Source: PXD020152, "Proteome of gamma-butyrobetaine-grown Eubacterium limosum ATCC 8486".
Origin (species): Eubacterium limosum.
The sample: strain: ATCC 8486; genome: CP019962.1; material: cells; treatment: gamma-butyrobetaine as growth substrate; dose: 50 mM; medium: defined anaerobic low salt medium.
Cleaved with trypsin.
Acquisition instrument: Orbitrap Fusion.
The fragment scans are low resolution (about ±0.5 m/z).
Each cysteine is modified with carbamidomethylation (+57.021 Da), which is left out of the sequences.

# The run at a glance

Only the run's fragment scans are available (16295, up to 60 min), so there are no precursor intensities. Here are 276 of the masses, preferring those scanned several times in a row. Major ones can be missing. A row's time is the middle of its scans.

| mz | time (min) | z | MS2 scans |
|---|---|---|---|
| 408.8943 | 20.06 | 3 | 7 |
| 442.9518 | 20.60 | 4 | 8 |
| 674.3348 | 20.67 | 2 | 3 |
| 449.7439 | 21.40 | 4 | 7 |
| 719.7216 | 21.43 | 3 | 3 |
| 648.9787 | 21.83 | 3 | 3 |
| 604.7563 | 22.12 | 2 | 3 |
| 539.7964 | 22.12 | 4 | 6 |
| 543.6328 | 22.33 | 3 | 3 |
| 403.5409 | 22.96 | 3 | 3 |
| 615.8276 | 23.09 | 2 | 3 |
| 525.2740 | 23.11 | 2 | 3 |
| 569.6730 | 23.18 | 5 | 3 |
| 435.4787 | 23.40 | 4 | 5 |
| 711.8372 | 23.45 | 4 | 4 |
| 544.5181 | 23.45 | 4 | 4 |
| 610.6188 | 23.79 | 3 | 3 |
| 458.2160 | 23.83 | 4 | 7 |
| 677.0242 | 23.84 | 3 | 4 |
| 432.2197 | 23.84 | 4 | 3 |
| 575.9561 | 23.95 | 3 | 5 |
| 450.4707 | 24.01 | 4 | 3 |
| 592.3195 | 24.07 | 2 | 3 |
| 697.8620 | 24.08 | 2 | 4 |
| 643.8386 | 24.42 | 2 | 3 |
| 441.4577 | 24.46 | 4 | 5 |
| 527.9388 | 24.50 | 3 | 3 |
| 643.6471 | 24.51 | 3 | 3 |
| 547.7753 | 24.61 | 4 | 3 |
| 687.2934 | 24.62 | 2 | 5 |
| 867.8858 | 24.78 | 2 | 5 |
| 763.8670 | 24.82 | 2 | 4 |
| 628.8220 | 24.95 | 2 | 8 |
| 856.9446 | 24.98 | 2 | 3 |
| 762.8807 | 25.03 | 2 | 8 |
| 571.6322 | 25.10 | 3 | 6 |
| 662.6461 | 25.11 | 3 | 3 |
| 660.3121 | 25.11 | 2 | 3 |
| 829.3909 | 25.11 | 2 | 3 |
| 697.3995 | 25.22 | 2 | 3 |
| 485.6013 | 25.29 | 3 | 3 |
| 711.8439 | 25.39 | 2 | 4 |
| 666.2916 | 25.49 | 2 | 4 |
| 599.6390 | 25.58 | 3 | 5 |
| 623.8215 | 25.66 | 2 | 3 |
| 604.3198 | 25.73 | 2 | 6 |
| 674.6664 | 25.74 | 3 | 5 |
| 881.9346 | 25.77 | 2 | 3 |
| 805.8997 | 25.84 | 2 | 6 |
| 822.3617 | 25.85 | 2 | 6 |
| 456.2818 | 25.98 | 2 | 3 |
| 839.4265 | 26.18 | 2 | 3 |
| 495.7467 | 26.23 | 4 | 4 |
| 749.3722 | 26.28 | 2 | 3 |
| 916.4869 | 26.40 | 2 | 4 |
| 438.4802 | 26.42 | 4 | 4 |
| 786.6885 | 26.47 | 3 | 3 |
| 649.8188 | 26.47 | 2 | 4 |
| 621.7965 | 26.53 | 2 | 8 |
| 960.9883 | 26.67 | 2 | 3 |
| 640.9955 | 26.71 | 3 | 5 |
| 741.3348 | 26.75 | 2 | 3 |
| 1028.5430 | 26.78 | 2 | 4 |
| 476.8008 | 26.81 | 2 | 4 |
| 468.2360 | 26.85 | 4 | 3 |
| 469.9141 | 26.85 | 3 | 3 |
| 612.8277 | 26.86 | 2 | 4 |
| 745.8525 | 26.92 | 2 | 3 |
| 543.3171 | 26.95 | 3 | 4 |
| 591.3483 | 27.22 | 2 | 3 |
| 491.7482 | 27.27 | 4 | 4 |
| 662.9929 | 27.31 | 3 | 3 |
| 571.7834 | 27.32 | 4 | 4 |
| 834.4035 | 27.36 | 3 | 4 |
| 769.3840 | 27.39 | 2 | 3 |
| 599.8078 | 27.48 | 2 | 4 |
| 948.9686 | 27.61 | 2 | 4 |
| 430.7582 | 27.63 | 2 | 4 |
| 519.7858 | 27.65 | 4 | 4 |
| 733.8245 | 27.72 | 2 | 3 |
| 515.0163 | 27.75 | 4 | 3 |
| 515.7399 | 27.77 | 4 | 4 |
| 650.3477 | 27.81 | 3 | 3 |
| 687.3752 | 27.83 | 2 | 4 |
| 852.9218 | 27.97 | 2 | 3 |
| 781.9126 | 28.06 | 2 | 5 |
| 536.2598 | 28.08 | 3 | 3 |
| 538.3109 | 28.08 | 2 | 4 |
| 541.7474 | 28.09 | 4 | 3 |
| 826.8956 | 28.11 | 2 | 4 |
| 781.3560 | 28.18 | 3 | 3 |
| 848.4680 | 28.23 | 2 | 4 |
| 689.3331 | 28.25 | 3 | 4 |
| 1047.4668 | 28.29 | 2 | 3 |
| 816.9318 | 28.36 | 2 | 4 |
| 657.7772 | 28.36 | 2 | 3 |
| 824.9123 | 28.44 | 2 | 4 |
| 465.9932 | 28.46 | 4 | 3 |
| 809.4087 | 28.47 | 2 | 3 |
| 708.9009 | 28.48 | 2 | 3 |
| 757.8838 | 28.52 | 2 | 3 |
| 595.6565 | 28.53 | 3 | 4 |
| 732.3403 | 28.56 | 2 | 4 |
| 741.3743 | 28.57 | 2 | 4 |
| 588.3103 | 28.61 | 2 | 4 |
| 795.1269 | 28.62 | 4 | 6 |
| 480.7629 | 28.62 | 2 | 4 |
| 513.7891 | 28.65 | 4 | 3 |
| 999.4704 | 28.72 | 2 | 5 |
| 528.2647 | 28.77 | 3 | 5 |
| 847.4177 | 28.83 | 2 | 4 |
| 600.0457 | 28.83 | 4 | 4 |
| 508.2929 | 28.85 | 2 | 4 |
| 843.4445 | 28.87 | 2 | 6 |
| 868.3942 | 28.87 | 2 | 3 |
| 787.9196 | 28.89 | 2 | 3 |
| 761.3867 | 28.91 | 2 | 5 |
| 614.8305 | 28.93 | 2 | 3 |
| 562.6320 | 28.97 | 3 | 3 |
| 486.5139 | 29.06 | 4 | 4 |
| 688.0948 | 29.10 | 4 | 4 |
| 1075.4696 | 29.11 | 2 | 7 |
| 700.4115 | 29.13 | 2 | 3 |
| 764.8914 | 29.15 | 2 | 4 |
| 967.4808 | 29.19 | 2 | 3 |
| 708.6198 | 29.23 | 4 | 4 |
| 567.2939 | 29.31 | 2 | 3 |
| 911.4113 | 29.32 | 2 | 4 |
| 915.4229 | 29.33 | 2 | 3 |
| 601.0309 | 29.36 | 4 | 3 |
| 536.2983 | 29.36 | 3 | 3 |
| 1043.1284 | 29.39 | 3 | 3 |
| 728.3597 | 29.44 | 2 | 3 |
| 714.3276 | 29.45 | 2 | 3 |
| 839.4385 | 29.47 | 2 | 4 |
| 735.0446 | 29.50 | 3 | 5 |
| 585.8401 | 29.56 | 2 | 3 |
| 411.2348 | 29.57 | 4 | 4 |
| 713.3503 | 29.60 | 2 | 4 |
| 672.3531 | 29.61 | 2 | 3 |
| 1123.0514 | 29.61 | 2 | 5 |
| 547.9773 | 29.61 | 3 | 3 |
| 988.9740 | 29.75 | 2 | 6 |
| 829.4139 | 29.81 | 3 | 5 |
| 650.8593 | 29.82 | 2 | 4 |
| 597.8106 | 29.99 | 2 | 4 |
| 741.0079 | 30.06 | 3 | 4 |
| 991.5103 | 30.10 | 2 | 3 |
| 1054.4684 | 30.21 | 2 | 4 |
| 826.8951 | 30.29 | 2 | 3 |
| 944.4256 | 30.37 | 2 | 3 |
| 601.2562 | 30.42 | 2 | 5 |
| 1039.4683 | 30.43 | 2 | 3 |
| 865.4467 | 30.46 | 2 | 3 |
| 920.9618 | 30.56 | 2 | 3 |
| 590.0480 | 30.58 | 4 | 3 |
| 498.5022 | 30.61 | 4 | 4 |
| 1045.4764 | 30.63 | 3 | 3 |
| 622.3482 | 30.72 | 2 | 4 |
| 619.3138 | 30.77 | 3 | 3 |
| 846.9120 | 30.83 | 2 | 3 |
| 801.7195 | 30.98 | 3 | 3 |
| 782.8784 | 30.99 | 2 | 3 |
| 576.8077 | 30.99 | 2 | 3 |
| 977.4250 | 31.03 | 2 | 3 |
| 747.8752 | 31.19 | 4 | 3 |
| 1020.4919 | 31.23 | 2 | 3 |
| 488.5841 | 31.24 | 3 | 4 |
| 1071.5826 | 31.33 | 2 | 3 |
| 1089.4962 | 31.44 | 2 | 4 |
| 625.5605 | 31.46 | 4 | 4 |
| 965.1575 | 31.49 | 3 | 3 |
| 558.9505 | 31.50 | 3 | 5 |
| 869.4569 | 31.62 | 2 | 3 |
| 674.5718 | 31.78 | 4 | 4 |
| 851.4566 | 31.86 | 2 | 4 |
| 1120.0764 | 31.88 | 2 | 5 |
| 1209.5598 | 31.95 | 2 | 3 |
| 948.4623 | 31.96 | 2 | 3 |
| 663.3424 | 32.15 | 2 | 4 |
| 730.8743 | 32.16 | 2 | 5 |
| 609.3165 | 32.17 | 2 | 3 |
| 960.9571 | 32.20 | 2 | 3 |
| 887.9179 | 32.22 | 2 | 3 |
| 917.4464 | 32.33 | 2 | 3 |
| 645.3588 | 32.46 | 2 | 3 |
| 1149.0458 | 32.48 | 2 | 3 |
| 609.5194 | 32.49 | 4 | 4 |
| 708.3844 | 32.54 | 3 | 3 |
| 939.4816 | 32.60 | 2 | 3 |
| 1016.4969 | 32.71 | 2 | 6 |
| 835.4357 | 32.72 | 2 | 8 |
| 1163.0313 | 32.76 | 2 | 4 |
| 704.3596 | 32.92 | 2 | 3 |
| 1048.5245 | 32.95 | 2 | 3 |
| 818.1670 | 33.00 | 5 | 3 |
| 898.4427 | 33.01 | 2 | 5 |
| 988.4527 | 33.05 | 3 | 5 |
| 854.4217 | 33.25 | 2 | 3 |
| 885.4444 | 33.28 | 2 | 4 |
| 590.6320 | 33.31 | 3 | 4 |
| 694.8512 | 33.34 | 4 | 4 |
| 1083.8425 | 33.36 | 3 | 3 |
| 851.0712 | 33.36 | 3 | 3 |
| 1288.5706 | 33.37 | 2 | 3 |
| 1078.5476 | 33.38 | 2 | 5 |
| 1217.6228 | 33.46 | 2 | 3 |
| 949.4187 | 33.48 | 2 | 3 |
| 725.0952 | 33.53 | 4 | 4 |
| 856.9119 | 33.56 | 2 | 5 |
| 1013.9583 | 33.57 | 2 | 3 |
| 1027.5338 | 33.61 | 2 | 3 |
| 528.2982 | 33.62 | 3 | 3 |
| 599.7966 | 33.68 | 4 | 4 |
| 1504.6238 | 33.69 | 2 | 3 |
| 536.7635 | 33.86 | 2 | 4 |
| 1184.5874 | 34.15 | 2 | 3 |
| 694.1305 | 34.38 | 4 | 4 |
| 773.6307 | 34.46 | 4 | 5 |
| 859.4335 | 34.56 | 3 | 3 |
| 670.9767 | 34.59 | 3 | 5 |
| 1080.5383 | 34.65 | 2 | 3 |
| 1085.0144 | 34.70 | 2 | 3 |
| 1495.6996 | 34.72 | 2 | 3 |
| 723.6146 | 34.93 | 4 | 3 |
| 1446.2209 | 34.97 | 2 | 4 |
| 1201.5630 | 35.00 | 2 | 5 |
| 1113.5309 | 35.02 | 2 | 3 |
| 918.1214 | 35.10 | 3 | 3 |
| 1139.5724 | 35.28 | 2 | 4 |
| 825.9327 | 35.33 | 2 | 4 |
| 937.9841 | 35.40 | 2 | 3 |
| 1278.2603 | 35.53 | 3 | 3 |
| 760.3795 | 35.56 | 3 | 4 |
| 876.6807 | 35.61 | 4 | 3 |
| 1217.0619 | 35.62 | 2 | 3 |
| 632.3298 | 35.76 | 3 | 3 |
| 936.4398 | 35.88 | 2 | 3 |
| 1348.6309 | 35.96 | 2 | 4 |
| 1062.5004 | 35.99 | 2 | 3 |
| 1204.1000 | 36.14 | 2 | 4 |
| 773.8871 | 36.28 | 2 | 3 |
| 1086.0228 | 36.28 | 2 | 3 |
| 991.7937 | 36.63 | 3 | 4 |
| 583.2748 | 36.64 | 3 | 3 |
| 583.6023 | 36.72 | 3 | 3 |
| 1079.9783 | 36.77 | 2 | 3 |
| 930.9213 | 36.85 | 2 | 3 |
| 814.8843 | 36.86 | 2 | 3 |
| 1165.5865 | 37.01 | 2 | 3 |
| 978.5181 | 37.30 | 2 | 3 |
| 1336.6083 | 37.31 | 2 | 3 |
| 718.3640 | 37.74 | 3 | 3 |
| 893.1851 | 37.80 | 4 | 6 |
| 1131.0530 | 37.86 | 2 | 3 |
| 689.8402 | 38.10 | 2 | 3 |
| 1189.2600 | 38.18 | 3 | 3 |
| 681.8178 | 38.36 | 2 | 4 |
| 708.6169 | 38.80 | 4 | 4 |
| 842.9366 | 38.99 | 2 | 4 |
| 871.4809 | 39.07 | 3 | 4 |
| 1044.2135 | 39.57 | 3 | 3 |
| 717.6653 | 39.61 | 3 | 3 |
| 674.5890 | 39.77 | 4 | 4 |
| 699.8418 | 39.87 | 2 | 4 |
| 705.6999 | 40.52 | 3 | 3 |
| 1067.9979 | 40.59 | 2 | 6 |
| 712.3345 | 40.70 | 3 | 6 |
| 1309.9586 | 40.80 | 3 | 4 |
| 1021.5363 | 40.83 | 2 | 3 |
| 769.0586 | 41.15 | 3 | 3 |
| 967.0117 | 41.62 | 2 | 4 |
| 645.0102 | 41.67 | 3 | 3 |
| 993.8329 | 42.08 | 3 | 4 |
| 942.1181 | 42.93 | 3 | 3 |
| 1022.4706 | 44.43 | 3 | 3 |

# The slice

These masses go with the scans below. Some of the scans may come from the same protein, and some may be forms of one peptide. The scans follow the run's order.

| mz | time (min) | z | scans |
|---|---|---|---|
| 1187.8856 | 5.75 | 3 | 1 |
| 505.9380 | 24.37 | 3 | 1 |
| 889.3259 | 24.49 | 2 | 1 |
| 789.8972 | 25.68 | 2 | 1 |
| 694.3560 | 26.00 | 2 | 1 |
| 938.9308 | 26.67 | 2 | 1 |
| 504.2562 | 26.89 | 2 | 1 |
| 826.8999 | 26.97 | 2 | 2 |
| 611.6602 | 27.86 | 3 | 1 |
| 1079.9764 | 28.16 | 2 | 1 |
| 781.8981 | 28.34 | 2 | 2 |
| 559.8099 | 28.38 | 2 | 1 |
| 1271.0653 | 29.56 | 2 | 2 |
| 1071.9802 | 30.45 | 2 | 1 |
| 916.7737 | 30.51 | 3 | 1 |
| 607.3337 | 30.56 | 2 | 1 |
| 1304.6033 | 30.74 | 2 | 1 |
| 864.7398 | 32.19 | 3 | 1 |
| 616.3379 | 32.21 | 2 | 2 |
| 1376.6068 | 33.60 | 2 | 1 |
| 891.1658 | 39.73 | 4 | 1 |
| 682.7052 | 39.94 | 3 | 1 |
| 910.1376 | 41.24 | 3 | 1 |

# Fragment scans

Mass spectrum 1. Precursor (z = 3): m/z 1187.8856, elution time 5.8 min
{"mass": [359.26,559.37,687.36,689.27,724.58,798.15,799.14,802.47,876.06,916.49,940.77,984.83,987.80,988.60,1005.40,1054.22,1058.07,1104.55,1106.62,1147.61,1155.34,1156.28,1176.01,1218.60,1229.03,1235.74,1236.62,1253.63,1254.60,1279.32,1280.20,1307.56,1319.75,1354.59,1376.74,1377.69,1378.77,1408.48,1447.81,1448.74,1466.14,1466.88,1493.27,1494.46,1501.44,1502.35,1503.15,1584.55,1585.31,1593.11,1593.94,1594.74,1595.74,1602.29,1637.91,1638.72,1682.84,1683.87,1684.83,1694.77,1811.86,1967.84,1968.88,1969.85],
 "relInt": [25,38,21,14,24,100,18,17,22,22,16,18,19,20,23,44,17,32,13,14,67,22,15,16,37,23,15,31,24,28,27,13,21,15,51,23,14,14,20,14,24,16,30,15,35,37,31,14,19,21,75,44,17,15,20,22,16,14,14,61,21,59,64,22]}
Peak annotations:
| m/z | ion |
|---|---|
| 359.26 | y(3) |
| 559.37 | y(5) |
| 687.36 | y(7) |
| 802.47 | y(8) |
| 916.49 | y(9) |
| 1147.61 | y(11) |
| 1319.75 | y(13) |
| 1376.74 | y(14) |
| 1447.81 | y(15) |
| 724.58 | y(15)++ |
| 1594.74 | y(16) |
| 798.15 | y(16)++ |
| 876.06 | y(18)++ |
| 940.77 | y(19)++ |
| 1054.22 | y(21)++ |
| 1104.55 | y(22)++ |
| 1155.34 | y(23)++ |
| 1229.03 | y(24)++ |
| 1408.48 | y(27)++ |
| 1466.14 | y(28)++ |
| 1501.44 | y(29)++ |
| 1005.40 | b(9) |
| 1106.62 | b(10) |
| 1253.63 | b(11) |
| 1354.59 | b(12) |
| 1682.84 | b(15) |
| 1811.86 | b(16) |
| 1967.84 | b(18) |
| 984.83 | b(18)++ |
| 1058.07 | b(19)++ |
| 1466.88 | b(28)++ |
| 1502.35 | b(29)++ |
| 1602.29 | b(31)++ |
| 1637.91 | b(32)++ |
| 1694.77 | b(33)++ |
| 1493.27 | b(29)-H2O++ |
| 1279.32 | y(25)++ or b(24)-H2O++ |
| 1254.60 | b(11) isotope |
| 1377.69 | y(14) isotope |
| 1448.74 | y(15) isotope |
| 1595.74 | y(16) isotope |
| 1683.87 | b(15) isotope |
| 1968.88 | b(18) isotope |
Proposed sequence: FNTVVADEETFTTNLEGVFAGGDCANDGASIAIR [very strong, 99%]

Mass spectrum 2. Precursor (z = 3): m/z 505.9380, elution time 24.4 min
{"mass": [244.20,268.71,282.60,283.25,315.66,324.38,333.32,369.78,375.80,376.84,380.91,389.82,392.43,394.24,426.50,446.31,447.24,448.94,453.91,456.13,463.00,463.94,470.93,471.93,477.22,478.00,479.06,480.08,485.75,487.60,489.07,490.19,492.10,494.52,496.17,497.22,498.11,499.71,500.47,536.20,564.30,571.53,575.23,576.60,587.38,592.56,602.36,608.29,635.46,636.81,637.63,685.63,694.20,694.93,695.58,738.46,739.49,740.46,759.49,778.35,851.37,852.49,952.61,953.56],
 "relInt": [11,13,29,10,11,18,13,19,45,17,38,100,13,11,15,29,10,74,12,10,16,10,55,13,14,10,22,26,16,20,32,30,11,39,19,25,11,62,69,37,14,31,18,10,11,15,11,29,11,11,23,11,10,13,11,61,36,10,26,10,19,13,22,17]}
Peak annotations:
| m/z | ion |
|---|---|
| 244.20 | y(2) |
| 446.31 | y(4) |
| 575.23 | y(5) |
| 738.46 | y(6) |
| 851.37 | y(7) |
| 426.50 | y(7)++ |
| 952.61 | y(8) |
| 477.22 | y(8)++ |
| 394.24 | b(4) |
| 564.30 | b(6) |
| 333.32 | b(7)++ |
| 389.82 | b(8)++ |
| 536.20 | b(10)++ |
| 571.53 | b(11)++ |
| 636.81 | b(12)++ |
| 685.63 | b(13)++ or y(13)-H2O++ |
| 447.24 | y(4) isotope |
| 739.49 | y(6) isotope |
| 852.49 | y(7) isotope |
| 953.56 | y(8) isotope |
Proposed sequence: KAGHAVTIYEAMPK [very strong, 99%]

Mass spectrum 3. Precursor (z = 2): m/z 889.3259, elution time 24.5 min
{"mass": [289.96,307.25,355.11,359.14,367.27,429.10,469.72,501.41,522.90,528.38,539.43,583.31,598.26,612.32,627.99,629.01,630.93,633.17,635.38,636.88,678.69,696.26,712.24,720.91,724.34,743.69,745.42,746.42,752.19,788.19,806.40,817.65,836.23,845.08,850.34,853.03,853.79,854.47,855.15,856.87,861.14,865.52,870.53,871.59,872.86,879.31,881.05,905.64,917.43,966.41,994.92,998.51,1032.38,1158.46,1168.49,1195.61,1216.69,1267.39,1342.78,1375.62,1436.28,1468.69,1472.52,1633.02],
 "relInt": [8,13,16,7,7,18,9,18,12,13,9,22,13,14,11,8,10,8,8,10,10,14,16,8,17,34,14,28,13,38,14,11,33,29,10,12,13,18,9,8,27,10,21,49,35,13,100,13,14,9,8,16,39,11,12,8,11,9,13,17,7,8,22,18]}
Peak annotations:
| m/z | ion |
|---|---|
| 307.25 | y(2) |
| 583.31 | y(4) |
| 746.42 | y(5) |
| 998.51 | y(7) |
| 1158.46 | y(8) |
| 1375.62 | y(10) |
| 917.43 | b(7) |
| 1032.38 | b(8) |
| 1195.61 | b(9) |
| 598.26 | b(9)++ |
Proposed sequence: CLECGCHDYFECK [very strong, 99%]

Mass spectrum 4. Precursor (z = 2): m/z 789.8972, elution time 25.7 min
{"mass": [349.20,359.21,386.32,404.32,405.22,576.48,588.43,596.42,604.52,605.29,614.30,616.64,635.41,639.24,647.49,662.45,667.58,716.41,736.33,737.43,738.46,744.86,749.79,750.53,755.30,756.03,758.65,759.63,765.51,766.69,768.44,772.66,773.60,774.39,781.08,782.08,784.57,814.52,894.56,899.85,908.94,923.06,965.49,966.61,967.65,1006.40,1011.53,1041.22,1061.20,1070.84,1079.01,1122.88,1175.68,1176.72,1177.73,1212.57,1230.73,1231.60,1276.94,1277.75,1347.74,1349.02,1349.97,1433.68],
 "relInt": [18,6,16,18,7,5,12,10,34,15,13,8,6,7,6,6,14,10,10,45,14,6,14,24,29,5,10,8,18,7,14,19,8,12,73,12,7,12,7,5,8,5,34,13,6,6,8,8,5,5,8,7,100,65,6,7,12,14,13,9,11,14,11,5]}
Peak annotations:
| m/z | ion |
|---|---|
| 349.20 | y(3) |
| 765.51 | y(7) |
| 894.56 | y(8) |
| 965.49 | y(9) |
| 1175.68 | y(11) |
| 588.43 | y(11)++ |
| 1276.94 | y(12) |
| 1347.74 | y(13) |
| 404.32 | b(4) |
| 614.30 | b(6) |
| 814.52 | b(8) |
| 1230.73 | b(12) |
| 386.32 | b(4)-H2O |
| 596.42 | b(6)-H2O |
| 1212.57 | b(12)-H2O |
| 781.08 | precursor-H2O++ |
| 405.22 | b(4) isotope |
| 766.69 | y(7) isotope |
| 966.61 | y(9) isotope |
| 1176.72 | y(11) isotope |
| 1277.75 | y(12) isotope |
Proposed sequence: ACATPIAEGM(+15.99)VITTK [very strong, 99%]

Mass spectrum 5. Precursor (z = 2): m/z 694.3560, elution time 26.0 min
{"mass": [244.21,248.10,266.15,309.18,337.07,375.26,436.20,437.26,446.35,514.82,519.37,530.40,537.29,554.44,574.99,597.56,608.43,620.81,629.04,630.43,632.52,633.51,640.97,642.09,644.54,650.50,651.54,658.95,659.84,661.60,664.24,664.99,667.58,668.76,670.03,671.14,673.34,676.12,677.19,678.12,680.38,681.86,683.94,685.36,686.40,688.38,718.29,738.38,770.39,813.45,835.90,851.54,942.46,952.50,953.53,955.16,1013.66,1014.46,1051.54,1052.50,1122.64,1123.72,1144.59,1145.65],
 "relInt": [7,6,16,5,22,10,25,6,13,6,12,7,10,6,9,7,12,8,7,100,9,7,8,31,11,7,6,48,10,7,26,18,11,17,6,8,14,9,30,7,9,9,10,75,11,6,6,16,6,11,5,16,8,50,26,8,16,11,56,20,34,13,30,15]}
Compared with scan 2, the neutral mass is about 128.09 Da lighter. Recurring here: that scan's y(2), y(4), y(6), y(7) and y(8). Shifted by that mass: scan 2's b(4) to 266.15 (b(3) here), b(6) to 436.20 (b(5) here).
Peak annotations:
| m/z | ion |
|---|---|
| 244.21 | y(2) |
| 375.26 | y(3) |
| 446.35 | y(4) |
| 738.38 | y(6) |
| 851.54 | y(7) |
| 952.50 | y(8) |
| 1051.54 | y(9) |
| 1122.64 | y(10) |
| 630.43 | y(11)++ |
| 658.95 | y(12)++ |
| 266.15 | b(3) |
| 337.07 | b(4) |
| 436.20 | b(5) |
| 537.29 | b(6) |
| 650.50 | b(7) |
| 813.45 | b(8) |
| 942.46 | b(9) |
| 1013.66 | b(10) |
| 1144.59 | b(11) |
| 248.10 | b(3)-H2O |
| 519.37 | b(6)-H2O |
| 309.18 | a(4) |
| 685.36 | precursor-H2O++ |
| 437.26 | b(5) isotope |
| 953.53 | y(8) isotope |
| 1052.50 | y(9) isotope |
| 1123.72 | y(10) isotope |
| 1145.65 | b(11) isotope |
Proposed sequence: AGHAVTIYEAMPK [very strong, 99%]

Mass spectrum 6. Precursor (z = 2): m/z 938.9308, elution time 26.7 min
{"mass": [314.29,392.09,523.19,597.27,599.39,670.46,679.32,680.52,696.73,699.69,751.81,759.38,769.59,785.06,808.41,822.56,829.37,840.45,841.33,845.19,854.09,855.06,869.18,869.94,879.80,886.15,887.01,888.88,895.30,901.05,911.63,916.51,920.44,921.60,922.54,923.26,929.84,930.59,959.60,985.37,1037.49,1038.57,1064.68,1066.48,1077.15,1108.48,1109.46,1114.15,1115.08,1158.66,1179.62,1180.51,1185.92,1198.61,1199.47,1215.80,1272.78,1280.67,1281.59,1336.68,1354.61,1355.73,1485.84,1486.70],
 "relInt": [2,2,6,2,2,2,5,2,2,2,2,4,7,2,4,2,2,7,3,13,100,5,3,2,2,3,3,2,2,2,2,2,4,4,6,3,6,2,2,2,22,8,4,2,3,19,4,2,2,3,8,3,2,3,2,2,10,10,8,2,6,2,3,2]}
Peak annotations:
| m/z | ion |
|---|---|
| 392.09 | y(3) |
| 523.19 | y(4) |
| 679.32 | y(6) |
| 808.41 | y(7) |
| 922.54 | y(8) |
| 1037.49 | y(9) |
| 1108.48 | y(10) |
| 1179.62 | y(11) |
| 1280.67 | y(12) |
| 854.09 | y(16)++ |
| 597.27 | b(6) |
| 769.59 | b(8) |
| 840.45 | b(9) |
| 1198.61 | b(12) |
| 1354.61 | b(14) |
| 1485.84 | b(15) |
| 845.19 | y(16)-H2O++ |
| 822.56 | b(9)-H2O |
| 1336.68 | b(14)-H2O |
| 670.46 | a(7) |
| 841.33 | b(9) isotope |
| 1038.57 | y(9) isotope |
| 1109.46 | y(10) isotope |
| 1281.59 | y(12) isotope |
| 1355.73 | b(14) isotope |
| 1486.70 | b(15) isotope |
Proposed sequence: AVPTDITAAN(+0.98)NEGVMCGR [weak, 50%]; or AVPTDITAANN(+0.98)EGVMCGR [weak, 45%]
Same sequence; the site is what is uncertain.

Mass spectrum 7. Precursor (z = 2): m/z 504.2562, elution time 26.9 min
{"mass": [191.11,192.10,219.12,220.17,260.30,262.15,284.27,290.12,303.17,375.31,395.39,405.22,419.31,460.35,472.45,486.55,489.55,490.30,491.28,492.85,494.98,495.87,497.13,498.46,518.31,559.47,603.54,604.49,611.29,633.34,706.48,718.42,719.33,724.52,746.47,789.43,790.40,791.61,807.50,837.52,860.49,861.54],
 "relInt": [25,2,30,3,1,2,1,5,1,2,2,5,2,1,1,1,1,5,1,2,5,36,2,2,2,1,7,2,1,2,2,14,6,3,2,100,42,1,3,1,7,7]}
Peak annotations:
| m/z | ion |
|---|---|
| 375.31 | y(3) |
| 718.42 | y(6) |
| 789.43 | y(7) |
| 860.49 | y(8) |
| 219.12 | b(2) |
| 290.12 | b(3) |
| 405.22 | b(4) |
| 861.54 | b(8) |
| 191.11 | a(2) |
| 719.33 | y(6) isotope |
| 790.40 | y(7) isotope |
Proposed sequence: FAADLDIDK [very strong, 99%]

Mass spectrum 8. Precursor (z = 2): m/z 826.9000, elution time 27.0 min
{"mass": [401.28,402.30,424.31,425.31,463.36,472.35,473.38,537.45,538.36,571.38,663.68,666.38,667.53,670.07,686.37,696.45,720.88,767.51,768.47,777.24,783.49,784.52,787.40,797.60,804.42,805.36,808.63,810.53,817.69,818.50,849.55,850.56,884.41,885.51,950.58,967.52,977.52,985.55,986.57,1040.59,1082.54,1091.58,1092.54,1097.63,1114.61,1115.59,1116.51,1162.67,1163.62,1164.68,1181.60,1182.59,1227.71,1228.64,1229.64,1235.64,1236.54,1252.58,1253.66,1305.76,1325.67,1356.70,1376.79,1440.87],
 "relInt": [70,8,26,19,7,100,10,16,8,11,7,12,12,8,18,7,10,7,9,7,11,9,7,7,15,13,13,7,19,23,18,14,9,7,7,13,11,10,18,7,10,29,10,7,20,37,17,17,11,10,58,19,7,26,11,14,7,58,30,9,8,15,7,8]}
Peak annotations:
| m/z | ion |
|---|---|
| 401.28 | y(3) |
| 472.35 | y(4) |
| 571.38 | y(5) |
| 686.37 | y(6) |
| 849.55 | y(7) |
| 977.52 | y(8) |
| 1091.58 | y(9) |
| 1162.67 | y(10) |
| 1325.67 | y(11) |
| 720.88 | y(12)++ |
| 804.42 | b(7) |
| 967.52 | b(8) |
| 1082.54 | b(9) |
| 1181.60 | b(10) |
| 1252.58 | b(11) |
| 787.40 | b(7)-NH3 |
| 950.58 | b(8)-NH3 |
| 1235.64 | b(11)-NH3 |
| 463.36 | a(4) |
| 402.30 | y(3) isotope |
| 1092.54 | y(9) isotope |
| 1182.59 | b(10) isotope |
| 1236.54 | b(11)-NH3 isotope |
| 1253.66 | b(11) isotope |
Proposed sequence: LVDYANQYDVAPER [very strong, 99%]

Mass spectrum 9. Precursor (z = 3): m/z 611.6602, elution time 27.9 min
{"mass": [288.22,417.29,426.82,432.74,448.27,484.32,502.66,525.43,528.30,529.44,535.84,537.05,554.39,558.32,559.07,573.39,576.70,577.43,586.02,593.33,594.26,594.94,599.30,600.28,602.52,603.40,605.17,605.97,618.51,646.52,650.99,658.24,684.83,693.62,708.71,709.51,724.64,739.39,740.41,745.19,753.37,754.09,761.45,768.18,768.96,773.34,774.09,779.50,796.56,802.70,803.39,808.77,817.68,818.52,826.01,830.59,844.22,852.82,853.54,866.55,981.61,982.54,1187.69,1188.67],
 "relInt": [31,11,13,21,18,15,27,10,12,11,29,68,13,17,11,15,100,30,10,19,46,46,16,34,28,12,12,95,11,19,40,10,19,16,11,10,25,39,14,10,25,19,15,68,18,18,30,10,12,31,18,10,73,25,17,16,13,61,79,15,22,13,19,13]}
Peak annotations:
| m/z | ion |
|---|---|
| 288.22 | y(2) |
| 417.29 | y(3) |
| 554.39 | y(4) |
| 739.39 | y(6) |
| 426.82 | y(7)++ |
| 537.05 | y(9)++ |
| 1187.69 | y(10) |
| 594.26 | y(10)++ |
| 650.99 | y(11)++ |
| 724.64 | y(12)++ |
| 768.18 | y(13)++ |
| 817.68 | y(14)++ |
| 852.82 | y(15)++ |
| 646.52 | b(6) |
| 761.45 | b(7) |
| 981.61 | b(9) |
| 618.51 | a(6) |
| 605.97 | precursor-H2O+++ |
| 740.41 | y(6) isotope |
| 982.54 | b(9) isotope |
| 1188.67 | y(10) isotope |
Proposed sequence: KAVSFIN(+0.98)GYLQGHEIR [very strong, 98%]

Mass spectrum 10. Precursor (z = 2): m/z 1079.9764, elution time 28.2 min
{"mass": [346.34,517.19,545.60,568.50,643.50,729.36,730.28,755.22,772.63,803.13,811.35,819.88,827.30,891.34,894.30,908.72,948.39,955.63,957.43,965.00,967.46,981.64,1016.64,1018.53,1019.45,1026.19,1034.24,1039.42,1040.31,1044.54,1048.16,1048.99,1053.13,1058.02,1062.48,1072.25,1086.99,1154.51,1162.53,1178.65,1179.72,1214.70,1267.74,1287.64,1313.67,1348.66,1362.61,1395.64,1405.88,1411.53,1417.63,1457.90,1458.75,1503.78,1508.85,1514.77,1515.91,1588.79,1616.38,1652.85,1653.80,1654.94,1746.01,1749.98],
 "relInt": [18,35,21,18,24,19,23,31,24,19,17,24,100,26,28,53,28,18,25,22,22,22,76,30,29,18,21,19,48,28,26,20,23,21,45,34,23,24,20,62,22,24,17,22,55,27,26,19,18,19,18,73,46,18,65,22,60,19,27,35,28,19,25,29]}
Peak annotations:
| m/z | ion |
|---|---|
| 643.50 | y(6) |
| 772.63 | y(7) |
| 1018.53 | y(9) |
| 1178.65 | y(10) |
| 1348.66 | y(12) |
| 1508.85 | y(13) |
| 755.22 | y(13)++ |
| 1652.85 | y(15) |
| 827.30 | y(15)++ |
| 908.72 | y(16)++ |
| 965.00 | y(17)++ |
| 811.35 | b(7) |
| 981.64 | b(9) |
| 1179.72 | y(10) isotope |
| 1653.80 | y(15) isotope |
Proposed sequence: TEIYGSCGLCM(+15.99)VEVEGNPK [very strong, 99%]

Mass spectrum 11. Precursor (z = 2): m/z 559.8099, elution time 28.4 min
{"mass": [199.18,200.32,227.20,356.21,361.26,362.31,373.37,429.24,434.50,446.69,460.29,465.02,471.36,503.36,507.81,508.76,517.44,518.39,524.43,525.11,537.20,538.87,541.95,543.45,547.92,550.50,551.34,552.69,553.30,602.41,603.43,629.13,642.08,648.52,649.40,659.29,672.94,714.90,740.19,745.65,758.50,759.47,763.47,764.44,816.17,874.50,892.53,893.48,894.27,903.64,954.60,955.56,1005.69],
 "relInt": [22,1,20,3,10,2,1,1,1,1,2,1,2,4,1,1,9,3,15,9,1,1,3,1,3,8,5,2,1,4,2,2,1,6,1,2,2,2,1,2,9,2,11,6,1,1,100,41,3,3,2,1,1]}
Peak annotations:
| m/z | ion |
|---|---|
| 361.26 | y(3) |
| 517.44 | y(5) |
| 648.52 | y(6) |
| 763.47 | y(7) |
| 892.53 | y(8) |
| 503.36 | y(9)++ |
| 227.20 | b(2) |
| 356.21 | b(3) |
| 471.36 | b(4) |
| 602.41 | b(5) |
| 758.50 | b(7) |
| 199.18 | a(2) |
| 362.31 | y(3) isotope |
| 518.39 | y(5) isotope |
| 603.43 | b(5) isotope |
| 649.40 | y(6) isotope |
| 759.47 | b(7) isotope |
| 764.44 | y(7) isotope |
| 893.48 | y(8) isotope |
Proposed sequence: LIEDMGVTIK [very strong, 99%]

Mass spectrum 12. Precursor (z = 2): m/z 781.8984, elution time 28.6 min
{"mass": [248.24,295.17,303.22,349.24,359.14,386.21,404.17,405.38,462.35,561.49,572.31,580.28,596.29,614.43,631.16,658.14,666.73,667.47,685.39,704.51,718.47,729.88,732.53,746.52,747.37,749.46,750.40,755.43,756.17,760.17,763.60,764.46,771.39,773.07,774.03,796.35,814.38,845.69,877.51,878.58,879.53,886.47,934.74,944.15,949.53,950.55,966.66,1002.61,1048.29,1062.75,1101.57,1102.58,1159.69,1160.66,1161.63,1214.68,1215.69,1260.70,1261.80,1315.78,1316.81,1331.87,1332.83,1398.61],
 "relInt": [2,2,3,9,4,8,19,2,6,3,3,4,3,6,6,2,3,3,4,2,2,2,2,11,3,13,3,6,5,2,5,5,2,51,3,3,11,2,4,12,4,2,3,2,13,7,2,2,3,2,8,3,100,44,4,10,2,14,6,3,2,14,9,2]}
Compared with scan 4, this peptide measures about 16.00 Da lighter. Recurring here: scan 4's b(4), b(6), b(8) and y(3). Moved by the same mass: that scan's b(12) to 1214.68, y(7) to 749.46, y(8) to 878.58, y(9) to 949.53, y(11) to 1159.69.
Peak annotations:
| m/z | ion |
|---|---|
| 248.24 | y(2) |
| 349.24 | y(3) |
| 462.35 | y(4) |
| 561.49 | y(5) |
| 749.46 | y(7) |
| 878.58 | y(8) |
| 949.53 | y(9) |
| 1159.69 | y(11) |
| 1260.70 | y(12) |
| 1331.87 | y(13) |
| 746.52 | y(14)++ |
| 303.22 | b(3) |
| 404.17 | b(4) |
| 614.43 | b(6) |
| 685.39 | b(7) |
| 814.38 | b(8) |
| 1002.61 | b(10) |
| 1101.57 | b(11) |
| 1214.68 | b(12) |
| 1315.78 | b(13) |
| 732.53 | y(7)-NH3 |
| 386.21 | b(4)-H2O |
| 596.29 | b(6)-H2O |
| 667.47 | b(7)-H2O |
| 796.35 | b(8)-H2O |
| 773.07 | precursor-H2O++ |
| 750.40 | y(7) isotope |
| 879.53 | y(8) isotope |
| 950.55 | y(9) isotope |
| 1102.58 | b(11) isotope |
| 1160.66 | y(11) isotope |
| 1215.69 | b(12) isotope |
| 1261.80 | y(12) isotope |
| 1316.81 | b(13) isotope |
| 1332.83 | y(13) isotope |
Proposed sequence: ACATPIAEGMVITTK [very strong, 99%]

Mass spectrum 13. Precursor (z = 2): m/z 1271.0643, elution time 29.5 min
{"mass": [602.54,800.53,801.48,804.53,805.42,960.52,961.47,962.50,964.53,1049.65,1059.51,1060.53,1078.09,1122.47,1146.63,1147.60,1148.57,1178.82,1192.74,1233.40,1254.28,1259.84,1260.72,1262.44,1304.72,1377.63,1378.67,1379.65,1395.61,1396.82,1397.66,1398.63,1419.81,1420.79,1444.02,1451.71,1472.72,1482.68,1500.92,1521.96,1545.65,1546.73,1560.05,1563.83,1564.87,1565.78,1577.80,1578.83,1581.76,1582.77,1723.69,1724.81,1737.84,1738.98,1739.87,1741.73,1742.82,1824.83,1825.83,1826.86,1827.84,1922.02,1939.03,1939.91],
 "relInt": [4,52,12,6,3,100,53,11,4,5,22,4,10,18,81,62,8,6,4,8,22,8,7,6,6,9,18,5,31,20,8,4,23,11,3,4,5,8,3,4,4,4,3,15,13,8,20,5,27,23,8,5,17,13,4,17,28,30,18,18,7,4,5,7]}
Peak annotations:
| m/z | ion |
|---|---|
| 602.54 | y(6) |
| 800.53 | y(8) |
| 960.52 | y(9) |
| 1059.51 | y(10) |
| 1146.63 | y(11) |
| 1259.84 | y(12) |
| 1419.81 | y(13) |
| 1577.80 | y(15) |
| 1737.84 | y(16) |
| 1824.83 | y(17) |
| 1049.65 | y(19)++ |
| 1078.09 | y(20)++ |
| 804.53 | b(8) |
| 964.53 | b(9) |
| 1122.47 | b(11) |
| 1395.61 | b(13) |
| 1482.68 | b(14) |
| 1581.76 | b(15) |
| 1741.73 | b(16) |
| 1939.91 | b(18) |
| 1377.63 | b(13)-H2O |
| 1563.83 | b(15)-H2O |
| 1723.69 | b(16)-H2O |
| 801.48 | y(8) isotope |
| 805.42 | b(8) isotope |
| 961.47 | y(9) isotope |
| 1060.53 | y(10) isotope |
| 1147.60 | y(11) isotope |
| 1260.72 | y(12) isotope |
| 1420.79 | y(13) isotope |
| 1564.87 | b(15)-H2O isotope |
| 1578.83 | y(15) isotope |
| 1582.77 | b(15) isotope |
| 1724.81 | b(16)-H2O isotope |
| 1738.98 | y(16) isotope |
| 1825.83 | y(17) isotope |
Proposed sequence: LADSGCISCGTCISVCPTGALGER [very strong, 99%]

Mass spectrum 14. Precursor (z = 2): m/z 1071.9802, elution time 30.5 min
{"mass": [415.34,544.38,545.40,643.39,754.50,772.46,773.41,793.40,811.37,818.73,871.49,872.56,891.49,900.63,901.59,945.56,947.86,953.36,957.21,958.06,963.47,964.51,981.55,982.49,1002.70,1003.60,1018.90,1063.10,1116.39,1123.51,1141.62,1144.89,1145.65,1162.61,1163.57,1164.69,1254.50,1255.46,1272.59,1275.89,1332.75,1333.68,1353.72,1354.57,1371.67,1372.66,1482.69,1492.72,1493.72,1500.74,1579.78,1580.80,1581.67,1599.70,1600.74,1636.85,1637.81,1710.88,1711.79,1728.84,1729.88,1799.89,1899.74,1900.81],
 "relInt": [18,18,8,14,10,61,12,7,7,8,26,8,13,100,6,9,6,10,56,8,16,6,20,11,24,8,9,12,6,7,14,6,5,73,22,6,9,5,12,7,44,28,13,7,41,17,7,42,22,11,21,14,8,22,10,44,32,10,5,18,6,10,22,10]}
Against scan 10, this peptide measures about 15.99 Da lighter. The peaks in common include that scan's b(7), b(9), y(6) and y(7). Moved by the same mass: that scan's y(9) to 1002.70, y(10) to 1162.61, y(12) to 1332.75, y(13) to 1492.72, y(15) to 1636.85.
Peak annotations:
| m/z | ion |
|---|---|
| 415.34 | y(4) |
| 544.38 | y(5) |
| 643.39 | y(6) |
| 772.46 | y(7) |
| 871.49 | y(8) |
| 1002.70 | y(9) |
| 1162.61 | y(10) |
| 1275.89 | y(11) |
| 1332.75 | y(12) |
| 1492.72 | y(13) |
| 1579.78 | y(14) |
| 1636.85 | y(15) |
| 1799.89 | y(16) |
| 900.63 | y(16)++ |
| 957.21 | y(17)++ |
| 811.37 | b(7) |
| 981.55 | b(9) |
| 1141.62 | b(10) |
| 1272.59 | b(11) |
| 1371.67 | b(12) |
| 1500.74 | b(13) |
| 1599.70 | b(14) |
| 1728.84 | b(15) |
| 1899.74 | b(17) |
| 754.50 | y(7)-H2O |
| 891.49 | y(16)-H2O++ |
| 793.40 | b(7)-H2O |
| 963.47 | b(9)-H2O |
| 1123.51 | b(10)-H2O |
| 1254.50 | b(11)-H2O |
| 1353.72 | b(12)-H2O |
| 1482.69 | b(13)-H2O |
| 1710.88 | b(15)-H2O |
| 1063.10 | precursor-H2O++ |
| 545.40 | y(5) isotope |
| 773.41 | y(7) isotope |
| 872.56 | y(8) isotope |
| 982.49 | b(9) isotope |
| 1003.60 | y(9) isotope |
| 1163.57 | y(10) isotope |
| 1255.46 | b(11)-H2O isotope |
| 1333.68 | y(12) isotope |
| 1354.57 | b(12)-H2O isotope |
| 1372.66 | b(12) isotope |
| 1493.72 | y(13) isotope |
| 1580.80 | y(14) isotope |
| 1600.74 | b(14) isotope |
| 1637.81 | y(15) isotope |
| 1711.79 | b(15)-H2O isotope |
| 1729.88 | b(15) isotope |
| 1900.81 | b(17) isotope |
Proposed sequence: TEIYGSCGLCMVEVEGNPK [very strong, 99%]

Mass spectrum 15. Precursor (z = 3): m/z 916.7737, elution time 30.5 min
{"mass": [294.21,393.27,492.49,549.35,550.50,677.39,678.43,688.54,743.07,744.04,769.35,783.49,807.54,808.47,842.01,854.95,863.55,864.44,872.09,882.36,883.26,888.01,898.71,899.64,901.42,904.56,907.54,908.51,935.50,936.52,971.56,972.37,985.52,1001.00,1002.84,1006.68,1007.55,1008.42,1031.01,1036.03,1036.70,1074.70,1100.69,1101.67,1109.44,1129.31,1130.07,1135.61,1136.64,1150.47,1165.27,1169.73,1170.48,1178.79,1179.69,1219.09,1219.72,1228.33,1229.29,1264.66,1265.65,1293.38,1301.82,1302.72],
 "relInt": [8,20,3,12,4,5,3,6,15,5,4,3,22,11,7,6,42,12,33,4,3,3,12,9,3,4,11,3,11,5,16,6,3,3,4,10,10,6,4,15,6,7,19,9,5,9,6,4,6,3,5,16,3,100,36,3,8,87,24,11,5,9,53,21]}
Peak annotations:
| m/z | ion |
|---|---|
| 294.21 | y(2) |
| 393.27 | y(3) |
| 492.49 | y(4) |
| 549.35 | y(5) |
| 935.50 | y(8) |
| 1006.68 | y(9) |
| 1135.61 | y(10) |
| 1264.66 | y(11) |
| 882.36 | y(15)++ |
| 1031.01 | y(18)++ |
| 985.52 | b(9) |
| 743.07 | b(13)++ |
| 872.09 | b(15)++ |
| 907.54 | b(16)++ |
| 971.56 | b(17)++ |
| 1036.03 | b(18)++ |
| 1100.69 | b(19)++ |
| 1129.31 | b(20)++ |
| 1178.79 | b(21)++ |
| 1228.33 | b(22)++ |
| 1301.82 | b(23)++ |
| 677.39 | b(12)-H2O++ |
| 898.71 | b(16)-H2O++ |
| 1169.73 | b(21)-H2O++ |
| 1219.09 | b(22)-H2O++ |
| 807.54 | y(7) or b(14)++ |
| 550.50 | y(5) isotope |
| 936.52 | y(8) isotope |
| 1265.65 | y(11) isotope |
Proposed sequence: RTVAEMPAEQEEIEEAQEEGVVFK [very strong, 99%]

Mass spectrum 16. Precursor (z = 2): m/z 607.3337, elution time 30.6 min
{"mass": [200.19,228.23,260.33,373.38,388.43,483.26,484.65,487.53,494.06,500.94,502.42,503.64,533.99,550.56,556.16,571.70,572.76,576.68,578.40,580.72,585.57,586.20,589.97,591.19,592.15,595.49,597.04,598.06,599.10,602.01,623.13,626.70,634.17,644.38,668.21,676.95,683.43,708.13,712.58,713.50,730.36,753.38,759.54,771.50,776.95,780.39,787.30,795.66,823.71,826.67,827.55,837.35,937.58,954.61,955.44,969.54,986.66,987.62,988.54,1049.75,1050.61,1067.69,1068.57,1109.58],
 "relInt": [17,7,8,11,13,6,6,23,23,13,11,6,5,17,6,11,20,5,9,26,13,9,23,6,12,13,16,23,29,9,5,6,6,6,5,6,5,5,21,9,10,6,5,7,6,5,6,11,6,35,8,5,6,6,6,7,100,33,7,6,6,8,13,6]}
Peak annotations:
| m/z | ion |
|---|---|
| 260.33 | y(2) |
| 373.38 | y(3) |
| 826.67 | y(7) |
| 986.66 | y(8) |
| 494.06 | y(8)++ |
| 550.56 | y(9)++ |
| 228.23 | b(2) |
| 388.43 | b(3) |
| 954.61 | b(8) |
| 1067.69 | b(9) |
| 969.54 | y(8)-NH3 |
| 937.58 | b(8)-NH3 |
| 1049.75 | b(9)-H2O |
| 200.19 | a(2) |
| 502.42 | y(4) or b(4) |
| 712.58 | y(6) or b(6) |
| 827.55 | y(7) isotope |
| 987.62 | y(8) isotope |
Proposed sequence: NLCNPIEIIK [very strong, 99%]

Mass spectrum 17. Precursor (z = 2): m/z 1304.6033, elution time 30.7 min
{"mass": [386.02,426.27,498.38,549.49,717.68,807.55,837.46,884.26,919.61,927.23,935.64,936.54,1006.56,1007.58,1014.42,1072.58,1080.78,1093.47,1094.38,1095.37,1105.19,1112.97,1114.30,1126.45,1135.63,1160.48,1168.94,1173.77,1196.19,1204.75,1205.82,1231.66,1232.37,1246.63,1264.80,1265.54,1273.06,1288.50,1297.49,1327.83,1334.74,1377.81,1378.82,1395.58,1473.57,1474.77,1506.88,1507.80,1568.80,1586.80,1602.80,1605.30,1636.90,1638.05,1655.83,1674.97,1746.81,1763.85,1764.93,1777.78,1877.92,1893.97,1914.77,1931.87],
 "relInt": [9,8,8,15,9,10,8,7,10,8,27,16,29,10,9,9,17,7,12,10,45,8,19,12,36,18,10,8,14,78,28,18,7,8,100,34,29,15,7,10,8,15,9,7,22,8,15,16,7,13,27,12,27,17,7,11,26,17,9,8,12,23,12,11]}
Against scan 15, this peptide measures about 140.11 Da lighter. Shared peaks include that scan's y(5), y(8), y(9), y(10) and y(11).
Peak annotations:
| m/z | ion |
|---|---|
| 549.49 | y(5) |
| 807.55 | y(7) |
| 935.64 | y(8) |
| 1006.56 | y(9) |
| 1135.63 | y(10) |
| 1264.80 | y(11) |
| 1377.81 | y(12) |
| 1506.88 | y(13) |
| 1763.85 | y(15) |
| 1204.75 | y(21)++ |
| 1231.66 | b(11) |
| 1602.80 | b(14) |
| 1246.63 | y(11)-H2O |
| 1655.83 | b(15)-H2O |
| 936.54 | y(8) isotope |
| 1007.58 | y(9) isotope |
| 1378.82 | y(12) isotope |
| 1507.80 | y(13) isotope |
| 1764.93 | y(15) isotope |
Proposed sequence: TVAEM(+15.99)PAEQEEIEEAQEEGVVFK [very strong, 99%]

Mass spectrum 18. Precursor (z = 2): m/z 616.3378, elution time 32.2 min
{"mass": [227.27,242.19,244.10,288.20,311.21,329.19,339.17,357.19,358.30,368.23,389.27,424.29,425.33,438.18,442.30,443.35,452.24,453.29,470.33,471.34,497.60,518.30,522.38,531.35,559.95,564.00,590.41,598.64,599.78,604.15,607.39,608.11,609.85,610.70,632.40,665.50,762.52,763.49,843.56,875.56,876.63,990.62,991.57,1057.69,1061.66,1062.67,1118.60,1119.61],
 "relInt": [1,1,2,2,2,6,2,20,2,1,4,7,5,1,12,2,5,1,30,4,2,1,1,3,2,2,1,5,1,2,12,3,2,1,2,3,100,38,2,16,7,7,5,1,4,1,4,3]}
Peak annotations:
| m/z | ion |
|---|---|
| 389.27 | y(3) |
| 665.50 | y(5) |
| 762.52 | y(6) |
| 875.56 | y(7) |
| 990.62 | y(8) |
| 1061.66 | y(9) |
| 531.35 | y(9)++ |
| 1118.60 | y(10) |
| 559.95 | y(10)++ |
| 357.19 | b(4) |
| 470.33 | b(5) |
| 843.56 | b(8) |
| 339.17 | b(4)-H2O |
| 452.24 | b(5)-H2O |
| 329.19 | a(4) |
| 442.30 | a(5) |
| 607.39 | precursor-H2O++ |
| 358.30 | b(4) isotope |
| 453.29 | b(5)-H2O isotope |
| 471.34 | b(5) isotope |
| 763.49 | y(6) isotope |
| 876.63 | y(7) isotope |
| 991.57 | y(8) isotope |
| 1062.67 | y(9) isotope |
| 1119.61 | y(10) isotope |
Proposed sequence: IGADLPFETLR [very strong, 99%]

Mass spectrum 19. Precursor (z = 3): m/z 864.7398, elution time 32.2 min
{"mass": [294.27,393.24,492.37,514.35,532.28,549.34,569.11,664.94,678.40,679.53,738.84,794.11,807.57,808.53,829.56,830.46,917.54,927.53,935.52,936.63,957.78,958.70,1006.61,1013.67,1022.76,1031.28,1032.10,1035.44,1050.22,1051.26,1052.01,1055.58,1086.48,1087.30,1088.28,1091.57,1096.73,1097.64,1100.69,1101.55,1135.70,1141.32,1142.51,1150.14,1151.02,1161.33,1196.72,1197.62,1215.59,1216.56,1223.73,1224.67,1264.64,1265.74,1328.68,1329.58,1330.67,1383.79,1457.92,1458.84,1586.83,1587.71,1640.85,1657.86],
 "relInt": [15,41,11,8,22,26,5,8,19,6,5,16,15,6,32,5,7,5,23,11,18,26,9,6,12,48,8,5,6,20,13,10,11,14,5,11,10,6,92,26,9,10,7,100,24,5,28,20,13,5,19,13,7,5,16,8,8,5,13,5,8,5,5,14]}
Relative to scan 17, the neutral mass is about 15.99 Da lighter. Shared peaks include scan 17's y(5), y(7), y(8), y(9), y(10) and y(11). Shifted by that mass, divided by the ion's charge: scan 17's b(11) to 1215.59, b(14) to 1586.83, y(21)++ to 1196.72.
Peak annotations:
| m/z | ion |
|---|---|
| 294.27 | y(2) |
| 393.24 | y(3) |
| 492.37 | y(4) |
| 549.34 | y(5) |
| 678.40 | y(6) |
| 807.57 | y(7) |
| 935.52 | y(8) |
| 1006.61 | y(9) |
| 1135.70 | y(10) |
| 1264.64 | y(11) |
| 1031.28 | y(18)++ |
| 1096.73 | y(19)++ |
| 1161.33 | y(20)++ |
| 1196.72 | y(21)++ |
| 532.28 | b(5) |
| 1086.48 | b(10) |
| 1215.59 | b(11) |
| 1328.68 | b(12) |
| 664.94 | b(12)++ |
| 1457.92 | b(13) |
| 1586.83 | b(14) |
| 794.11 | b(14)++ |
| 1657.86 | b(15) |
| 1022.76 | b(18)++ |
| 1051.26 | b(19)++ |
| 1100.69 | b(20)++ |
| 1150.14 | b(21)++ |
| 1223.73 | b(22)++ |
| 917.54 | y(8)-H2O |
| 514.35 | b(5)-H2O |
| 1640.85 | b(15)-NH3 |
| 1013.67 | b(18)-H2O++ |
| 1091.57 | b(20)-H2O++ |
| 1141.32 | b(21)-H2O++ |
| 829.56 | b(15)++ or b(8) |
| 957.78 | b(17)++ or b(9) |
| 679.53 | y(6) isotope |
| 808.53 | y(7) isotope |
| 936.63 | y(8) isotope |
| 1216.56 | b(11) isotope |
| 1265.74 | y(11) isotope |
| 1329.58 | b(12) isotope |
| 1458.84 | b(13) isotope |
| 1587.71 | b(14) isotope |
Proposed sequence: TVAEMPAEQEEIEEAQEEGVVFK [very strong, 99%]

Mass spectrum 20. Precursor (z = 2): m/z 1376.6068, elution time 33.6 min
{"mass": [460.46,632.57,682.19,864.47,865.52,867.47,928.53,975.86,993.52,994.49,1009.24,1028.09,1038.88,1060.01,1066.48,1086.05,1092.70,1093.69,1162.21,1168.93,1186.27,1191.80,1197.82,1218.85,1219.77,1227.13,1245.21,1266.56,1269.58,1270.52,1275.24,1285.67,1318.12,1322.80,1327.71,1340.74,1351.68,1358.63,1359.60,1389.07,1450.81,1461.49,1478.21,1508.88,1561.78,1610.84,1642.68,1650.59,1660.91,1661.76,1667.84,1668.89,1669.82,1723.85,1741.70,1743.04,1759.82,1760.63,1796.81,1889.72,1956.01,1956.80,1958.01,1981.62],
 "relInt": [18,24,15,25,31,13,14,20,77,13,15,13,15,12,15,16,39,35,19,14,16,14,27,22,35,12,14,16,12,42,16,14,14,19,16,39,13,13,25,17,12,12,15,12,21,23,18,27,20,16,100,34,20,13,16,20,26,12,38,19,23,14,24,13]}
Peak annotations:
| m/z | ion |
|---|---|
| 460.46 | y(4) |
| 632.57 | y(6) |
| 864.47 | y(8) |
| 993.52 | y(9) |
| 1092.70 | y(10) |
| 1191.80 | y(11) |
| 1322.80 | y(12) |
| 1450.81 | y(13) |
| 1610.84 | y(14) |
| 1667.84 | y(15) |
| 1956.01 | y(18) |
| 1060.01 | y(19)++ |
| 1168.93 | y(21)++ |
| 1269.58 | y(23)++ |
| 1561.78 | b(14) |
| 1660.91 | b(15) |
| 1759.82 | b(16) |
| 1642.68 | b(15)-H2O |
| 1741.70 | b(16)-H2O |
| 994.49 | y(9) isotope |
| 1661.76 | b(15) isotope |
| 1668.89 | y(15) isotope |
| 1760.63 | b(16) isotope |
Proposed sequence: TLTTCGYCGAGCQMVVETMGDTIVK [very strong, 99%]

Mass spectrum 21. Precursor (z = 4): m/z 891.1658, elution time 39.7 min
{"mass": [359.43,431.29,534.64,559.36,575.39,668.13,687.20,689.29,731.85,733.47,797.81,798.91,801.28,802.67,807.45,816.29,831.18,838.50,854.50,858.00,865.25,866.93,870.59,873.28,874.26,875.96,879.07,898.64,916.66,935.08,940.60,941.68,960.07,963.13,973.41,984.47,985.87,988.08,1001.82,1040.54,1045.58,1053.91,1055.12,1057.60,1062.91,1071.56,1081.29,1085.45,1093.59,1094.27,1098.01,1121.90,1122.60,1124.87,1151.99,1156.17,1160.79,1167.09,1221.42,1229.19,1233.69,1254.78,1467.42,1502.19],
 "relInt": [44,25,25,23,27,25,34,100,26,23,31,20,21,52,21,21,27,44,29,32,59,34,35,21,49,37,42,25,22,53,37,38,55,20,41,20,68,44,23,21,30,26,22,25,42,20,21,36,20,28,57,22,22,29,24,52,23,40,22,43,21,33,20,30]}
The same neutral mass as scan 1, at another charge, but 34 min later. Recurring here: that scan's y(5), y(7), y(8), y(9), y(16)++, y(18)++, y(19)++ and y(21)++.
Peak annotations:
| m/z | ion |
|---|---|
| 359.43 | y(3) |
| 559.36 | y(5) |
| 687.20 | y(7) |
| 802.67 | y(8) |
| 916.66 | y(9) |
| 797.81 | y(16)++ |
| 875.96 | y(18)++ |
| 940.60 | y(19)++ |
| 1053.91 | y(21)++ |
| 935.08 | b(17)++ |
| 984.47 | b(18)++ |
| 1093.59 | b(20)++ |
| 1121.90 | b(21)++ |
| 1502.19 | b(29)++ |
Proposed sequence: FNTVVADEETFTTNLEGVFAGGDCANDGASIAIR [strong, 90%]

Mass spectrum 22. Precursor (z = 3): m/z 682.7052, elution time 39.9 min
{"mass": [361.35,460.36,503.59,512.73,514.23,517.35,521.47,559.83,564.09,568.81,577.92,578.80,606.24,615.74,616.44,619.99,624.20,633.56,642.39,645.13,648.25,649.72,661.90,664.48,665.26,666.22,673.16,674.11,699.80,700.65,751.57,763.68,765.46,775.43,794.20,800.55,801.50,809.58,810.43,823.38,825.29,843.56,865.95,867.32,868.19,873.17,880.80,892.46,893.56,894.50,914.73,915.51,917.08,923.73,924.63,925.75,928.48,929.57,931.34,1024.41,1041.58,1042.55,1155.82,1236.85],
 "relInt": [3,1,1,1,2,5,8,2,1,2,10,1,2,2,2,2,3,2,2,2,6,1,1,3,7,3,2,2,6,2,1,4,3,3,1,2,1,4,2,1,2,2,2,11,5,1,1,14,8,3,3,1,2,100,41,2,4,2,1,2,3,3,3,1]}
Relative to scan 11, this peptide measures about 927.49 Da heavier. Recurring here: that scan's y(3), y(5), y(6) and y(8).
Peak annotations:
| m/z | ion |
|---|---|
| 361.35 | y(3) |
| 517.35 | y(5) |
| 648.25 | y(6) |
| 892.46 | y(8) |
| 809.58 | y(14)++ |
| 867.32 | y(15)++ |
| 923.73 | y(16)++ |
| 928.48 | b(8) |
| 1041.58 | b(9) |
| 521.47 | b(9)++ |
| 577.92 | b(10)++ |
| 642.39 | b(11)++ |
| 699.80 | b(12)++ |
| 765.46 | b(13)++ |
| 843.56 | b(15)++ |
| 568.81 | b(10)-H2O++ |
| 893.56 | y(8) isotope |
| 929.57 | b(8) isotope |
Proposed sequence: TVLDEEIKLIEDMGVTIK [very strong, 99%]

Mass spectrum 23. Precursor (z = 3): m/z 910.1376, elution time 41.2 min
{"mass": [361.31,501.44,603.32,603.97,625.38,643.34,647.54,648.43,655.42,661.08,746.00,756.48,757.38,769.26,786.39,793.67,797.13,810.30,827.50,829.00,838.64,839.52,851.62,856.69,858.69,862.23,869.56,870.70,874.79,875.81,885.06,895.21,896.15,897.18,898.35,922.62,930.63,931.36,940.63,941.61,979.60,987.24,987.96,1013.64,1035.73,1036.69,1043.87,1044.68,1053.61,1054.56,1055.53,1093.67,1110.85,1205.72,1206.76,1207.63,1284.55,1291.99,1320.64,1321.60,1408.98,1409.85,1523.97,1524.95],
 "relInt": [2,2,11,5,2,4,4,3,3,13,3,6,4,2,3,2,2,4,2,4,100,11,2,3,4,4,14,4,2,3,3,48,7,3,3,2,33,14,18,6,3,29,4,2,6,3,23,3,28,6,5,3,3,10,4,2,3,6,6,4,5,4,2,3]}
Peak annotations:
| m/z | ion |
|---|---|
| 361.31 | y(3) |
| 979.60 | y(9) |
| 1205.72 | y(11) |
| 1320.64 | y(12) |
| 661.08 | y(12)++ |
| 746.00 | y(14)++ |
| 838.64 | y(16)++ |
| 895.21 | y(17)++ |
| 930.63 | y(18)++ |
| 987.24 | y(19)++ |
| 1043.87 | y(20)++ |
| 643.34 | b(6) |
| 756.48 | b(7) |
| 869.56 | b(8) |
| 940.63 | b(9) |
| 1053.61 | b(10) |
| 1110.85 | b(11) |
| 1408.98 | b(14) |
| 1523.97 | b(15) |
| 625.38 | b(6)-H2O |
| 851.62 | b(8)-H2O |
| 603.32 | y(5) or y(11)++ |
| 870.70 | b(8) isotope |
| 941.61 | b(9) isotope |
| 1054.56 | b(10) isotope |
| 1206.76 | y(11) isotope |
| 1321.60 | y(12) isotope |
| 1409.85 | b(14) isotope |
Proposed sequence: IDVDTVILAIGQGIDPEGM(+15.99)DGLELTK [weak, 50%]; or IDVDTVILAIGQGIDPEGM(+15.99)DGIELTK [weak, 50%]
I/L variants: identical fragment masses.

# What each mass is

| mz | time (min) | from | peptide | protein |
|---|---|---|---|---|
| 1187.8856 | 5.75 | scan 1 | FNTVVADEETFTTNLEGVFAGGDCANDGASIAIR | Molybdopterin oxidoreductase (A0AAC9W354) |
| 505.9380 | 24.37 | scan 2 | KAGHAVTIYEAMPK | Molybdopterin oxidoreductase (A0AAC9W354) |
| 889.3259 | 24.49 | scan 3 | CLECGCHDYFECK | Molybdopterin oxidoreductase (A0AAC9W354) |
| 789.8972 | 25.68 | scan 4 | ACATPIAEGM(+15.99)VITTK | Molybdopterin oxidoreductase (A0AAC9W354) |
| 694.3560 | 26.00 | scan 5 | AGHAVTIYEAMPK | Molybdopterin oxidoreductase (A0AAC9W354) |
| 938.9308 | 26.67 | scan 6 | AVPTDITAAN(+0.98)NEGVMCGR (site uncertain) | Molybdopterin oxidoreductase (A0AAC9W354) |
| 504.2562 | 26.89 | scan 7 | FAADLDIDK | Molybdopterin oxidoreductase (A0AAC9W354) |
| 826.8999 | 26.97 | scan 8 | LVDYANQYDVAPER | Molybdopterin oxidoreductase (A0AAC9W354) |
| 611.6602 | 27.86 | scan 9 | KAVSFIN(+0.98)GYLQGHEIR | Molybdopterin oxidoreductase (A0AAC9W354) |
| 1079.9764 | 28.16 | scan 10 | TEIYGSCGLCM(+15.99)VEVEGNPK | Molybdopterin oxidoreductase (A0AAC9W354) |
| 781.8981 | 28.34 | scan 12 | ACATPIAEGMVITTK | Molybdopterin oxidoreductase (A0AAC9W354) |
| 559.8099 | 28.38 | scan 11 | LIEDMGVTIK | Molybdopterin oxidoreductase (A0AAC9W354) |
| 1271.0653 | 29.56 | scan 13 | LADSGCISCGTCISVCPTGALGER | Molybdopterin oxidoreductase (A0AAC9W354) |
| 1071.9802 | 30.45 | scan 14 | TEIYGSCGLCMVEVEGNPK | Molybdopterin oxidoreductase (A0AAC9W354) |
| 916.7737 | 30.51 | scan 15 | RTVAEMPAEQEEIEEAQEEGVVFK | Molybdopterin oxidoreductase (A0AAC9W354) |
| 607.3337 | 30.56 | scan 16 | NLCNPIEIIK | Molybdopterin oxidoreductase (A0AAC9W354) |
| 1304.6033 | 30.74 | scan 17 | TVAEM(+15.99)PAEQEEIEEAQEEGVVFK | Molybdopterin oxidoreductase (A0AAC9W354) |
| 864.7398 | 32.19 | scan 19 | TVAEMPAEQEEIEEAQEEGVVFK | Molybdopterin oxidoreductase (A0AAC9W354) |
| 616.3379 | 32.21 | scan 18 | IGADLPFETLR | Molybdopterin oxidoreductase (A0AAC9W354) |
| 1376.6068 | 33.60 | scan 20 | TLTTCGYCGAGCQMVVETMGDTIVK | Molybdopterin oxidoreductase (A0AAC9W354) |
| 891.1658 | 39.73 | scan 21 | FNTVVADEETFTTNLEGVFAGGDCANDGASIAIR | Molybdopterin oxidoreductase (A0AAC9W354) |
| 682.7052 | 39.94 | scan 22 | TVLDEEIKLIEDMGVTIK | Molybdopterin oxidoreductase (A0AAC9W354) |
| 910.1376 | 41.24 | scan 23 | IDVDTVILAIGQGIDPEGM(+15.99)DGLELTK (I or L uncertain) | Molybdopterin oxidoreductase (A0AAC9W354) |

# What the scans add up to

- Scans 1, 2, 3, 4, 5, 6, 7, 8, 9, 10, 11, 12, 13, 14, 15, 16, 17, 18, 19, 20, 21, 22 and 23: 19 peptides of Molybdopterin oxidoreductase (B2M23_10135, A0AAC9W354). These scans cover residues 41-59, 63-77, 172-180, 213-226, 243-260, 265-275, 355-388, 425-484, 491-506, 565-591, 653-676 and 690-732 of its 1168 residues.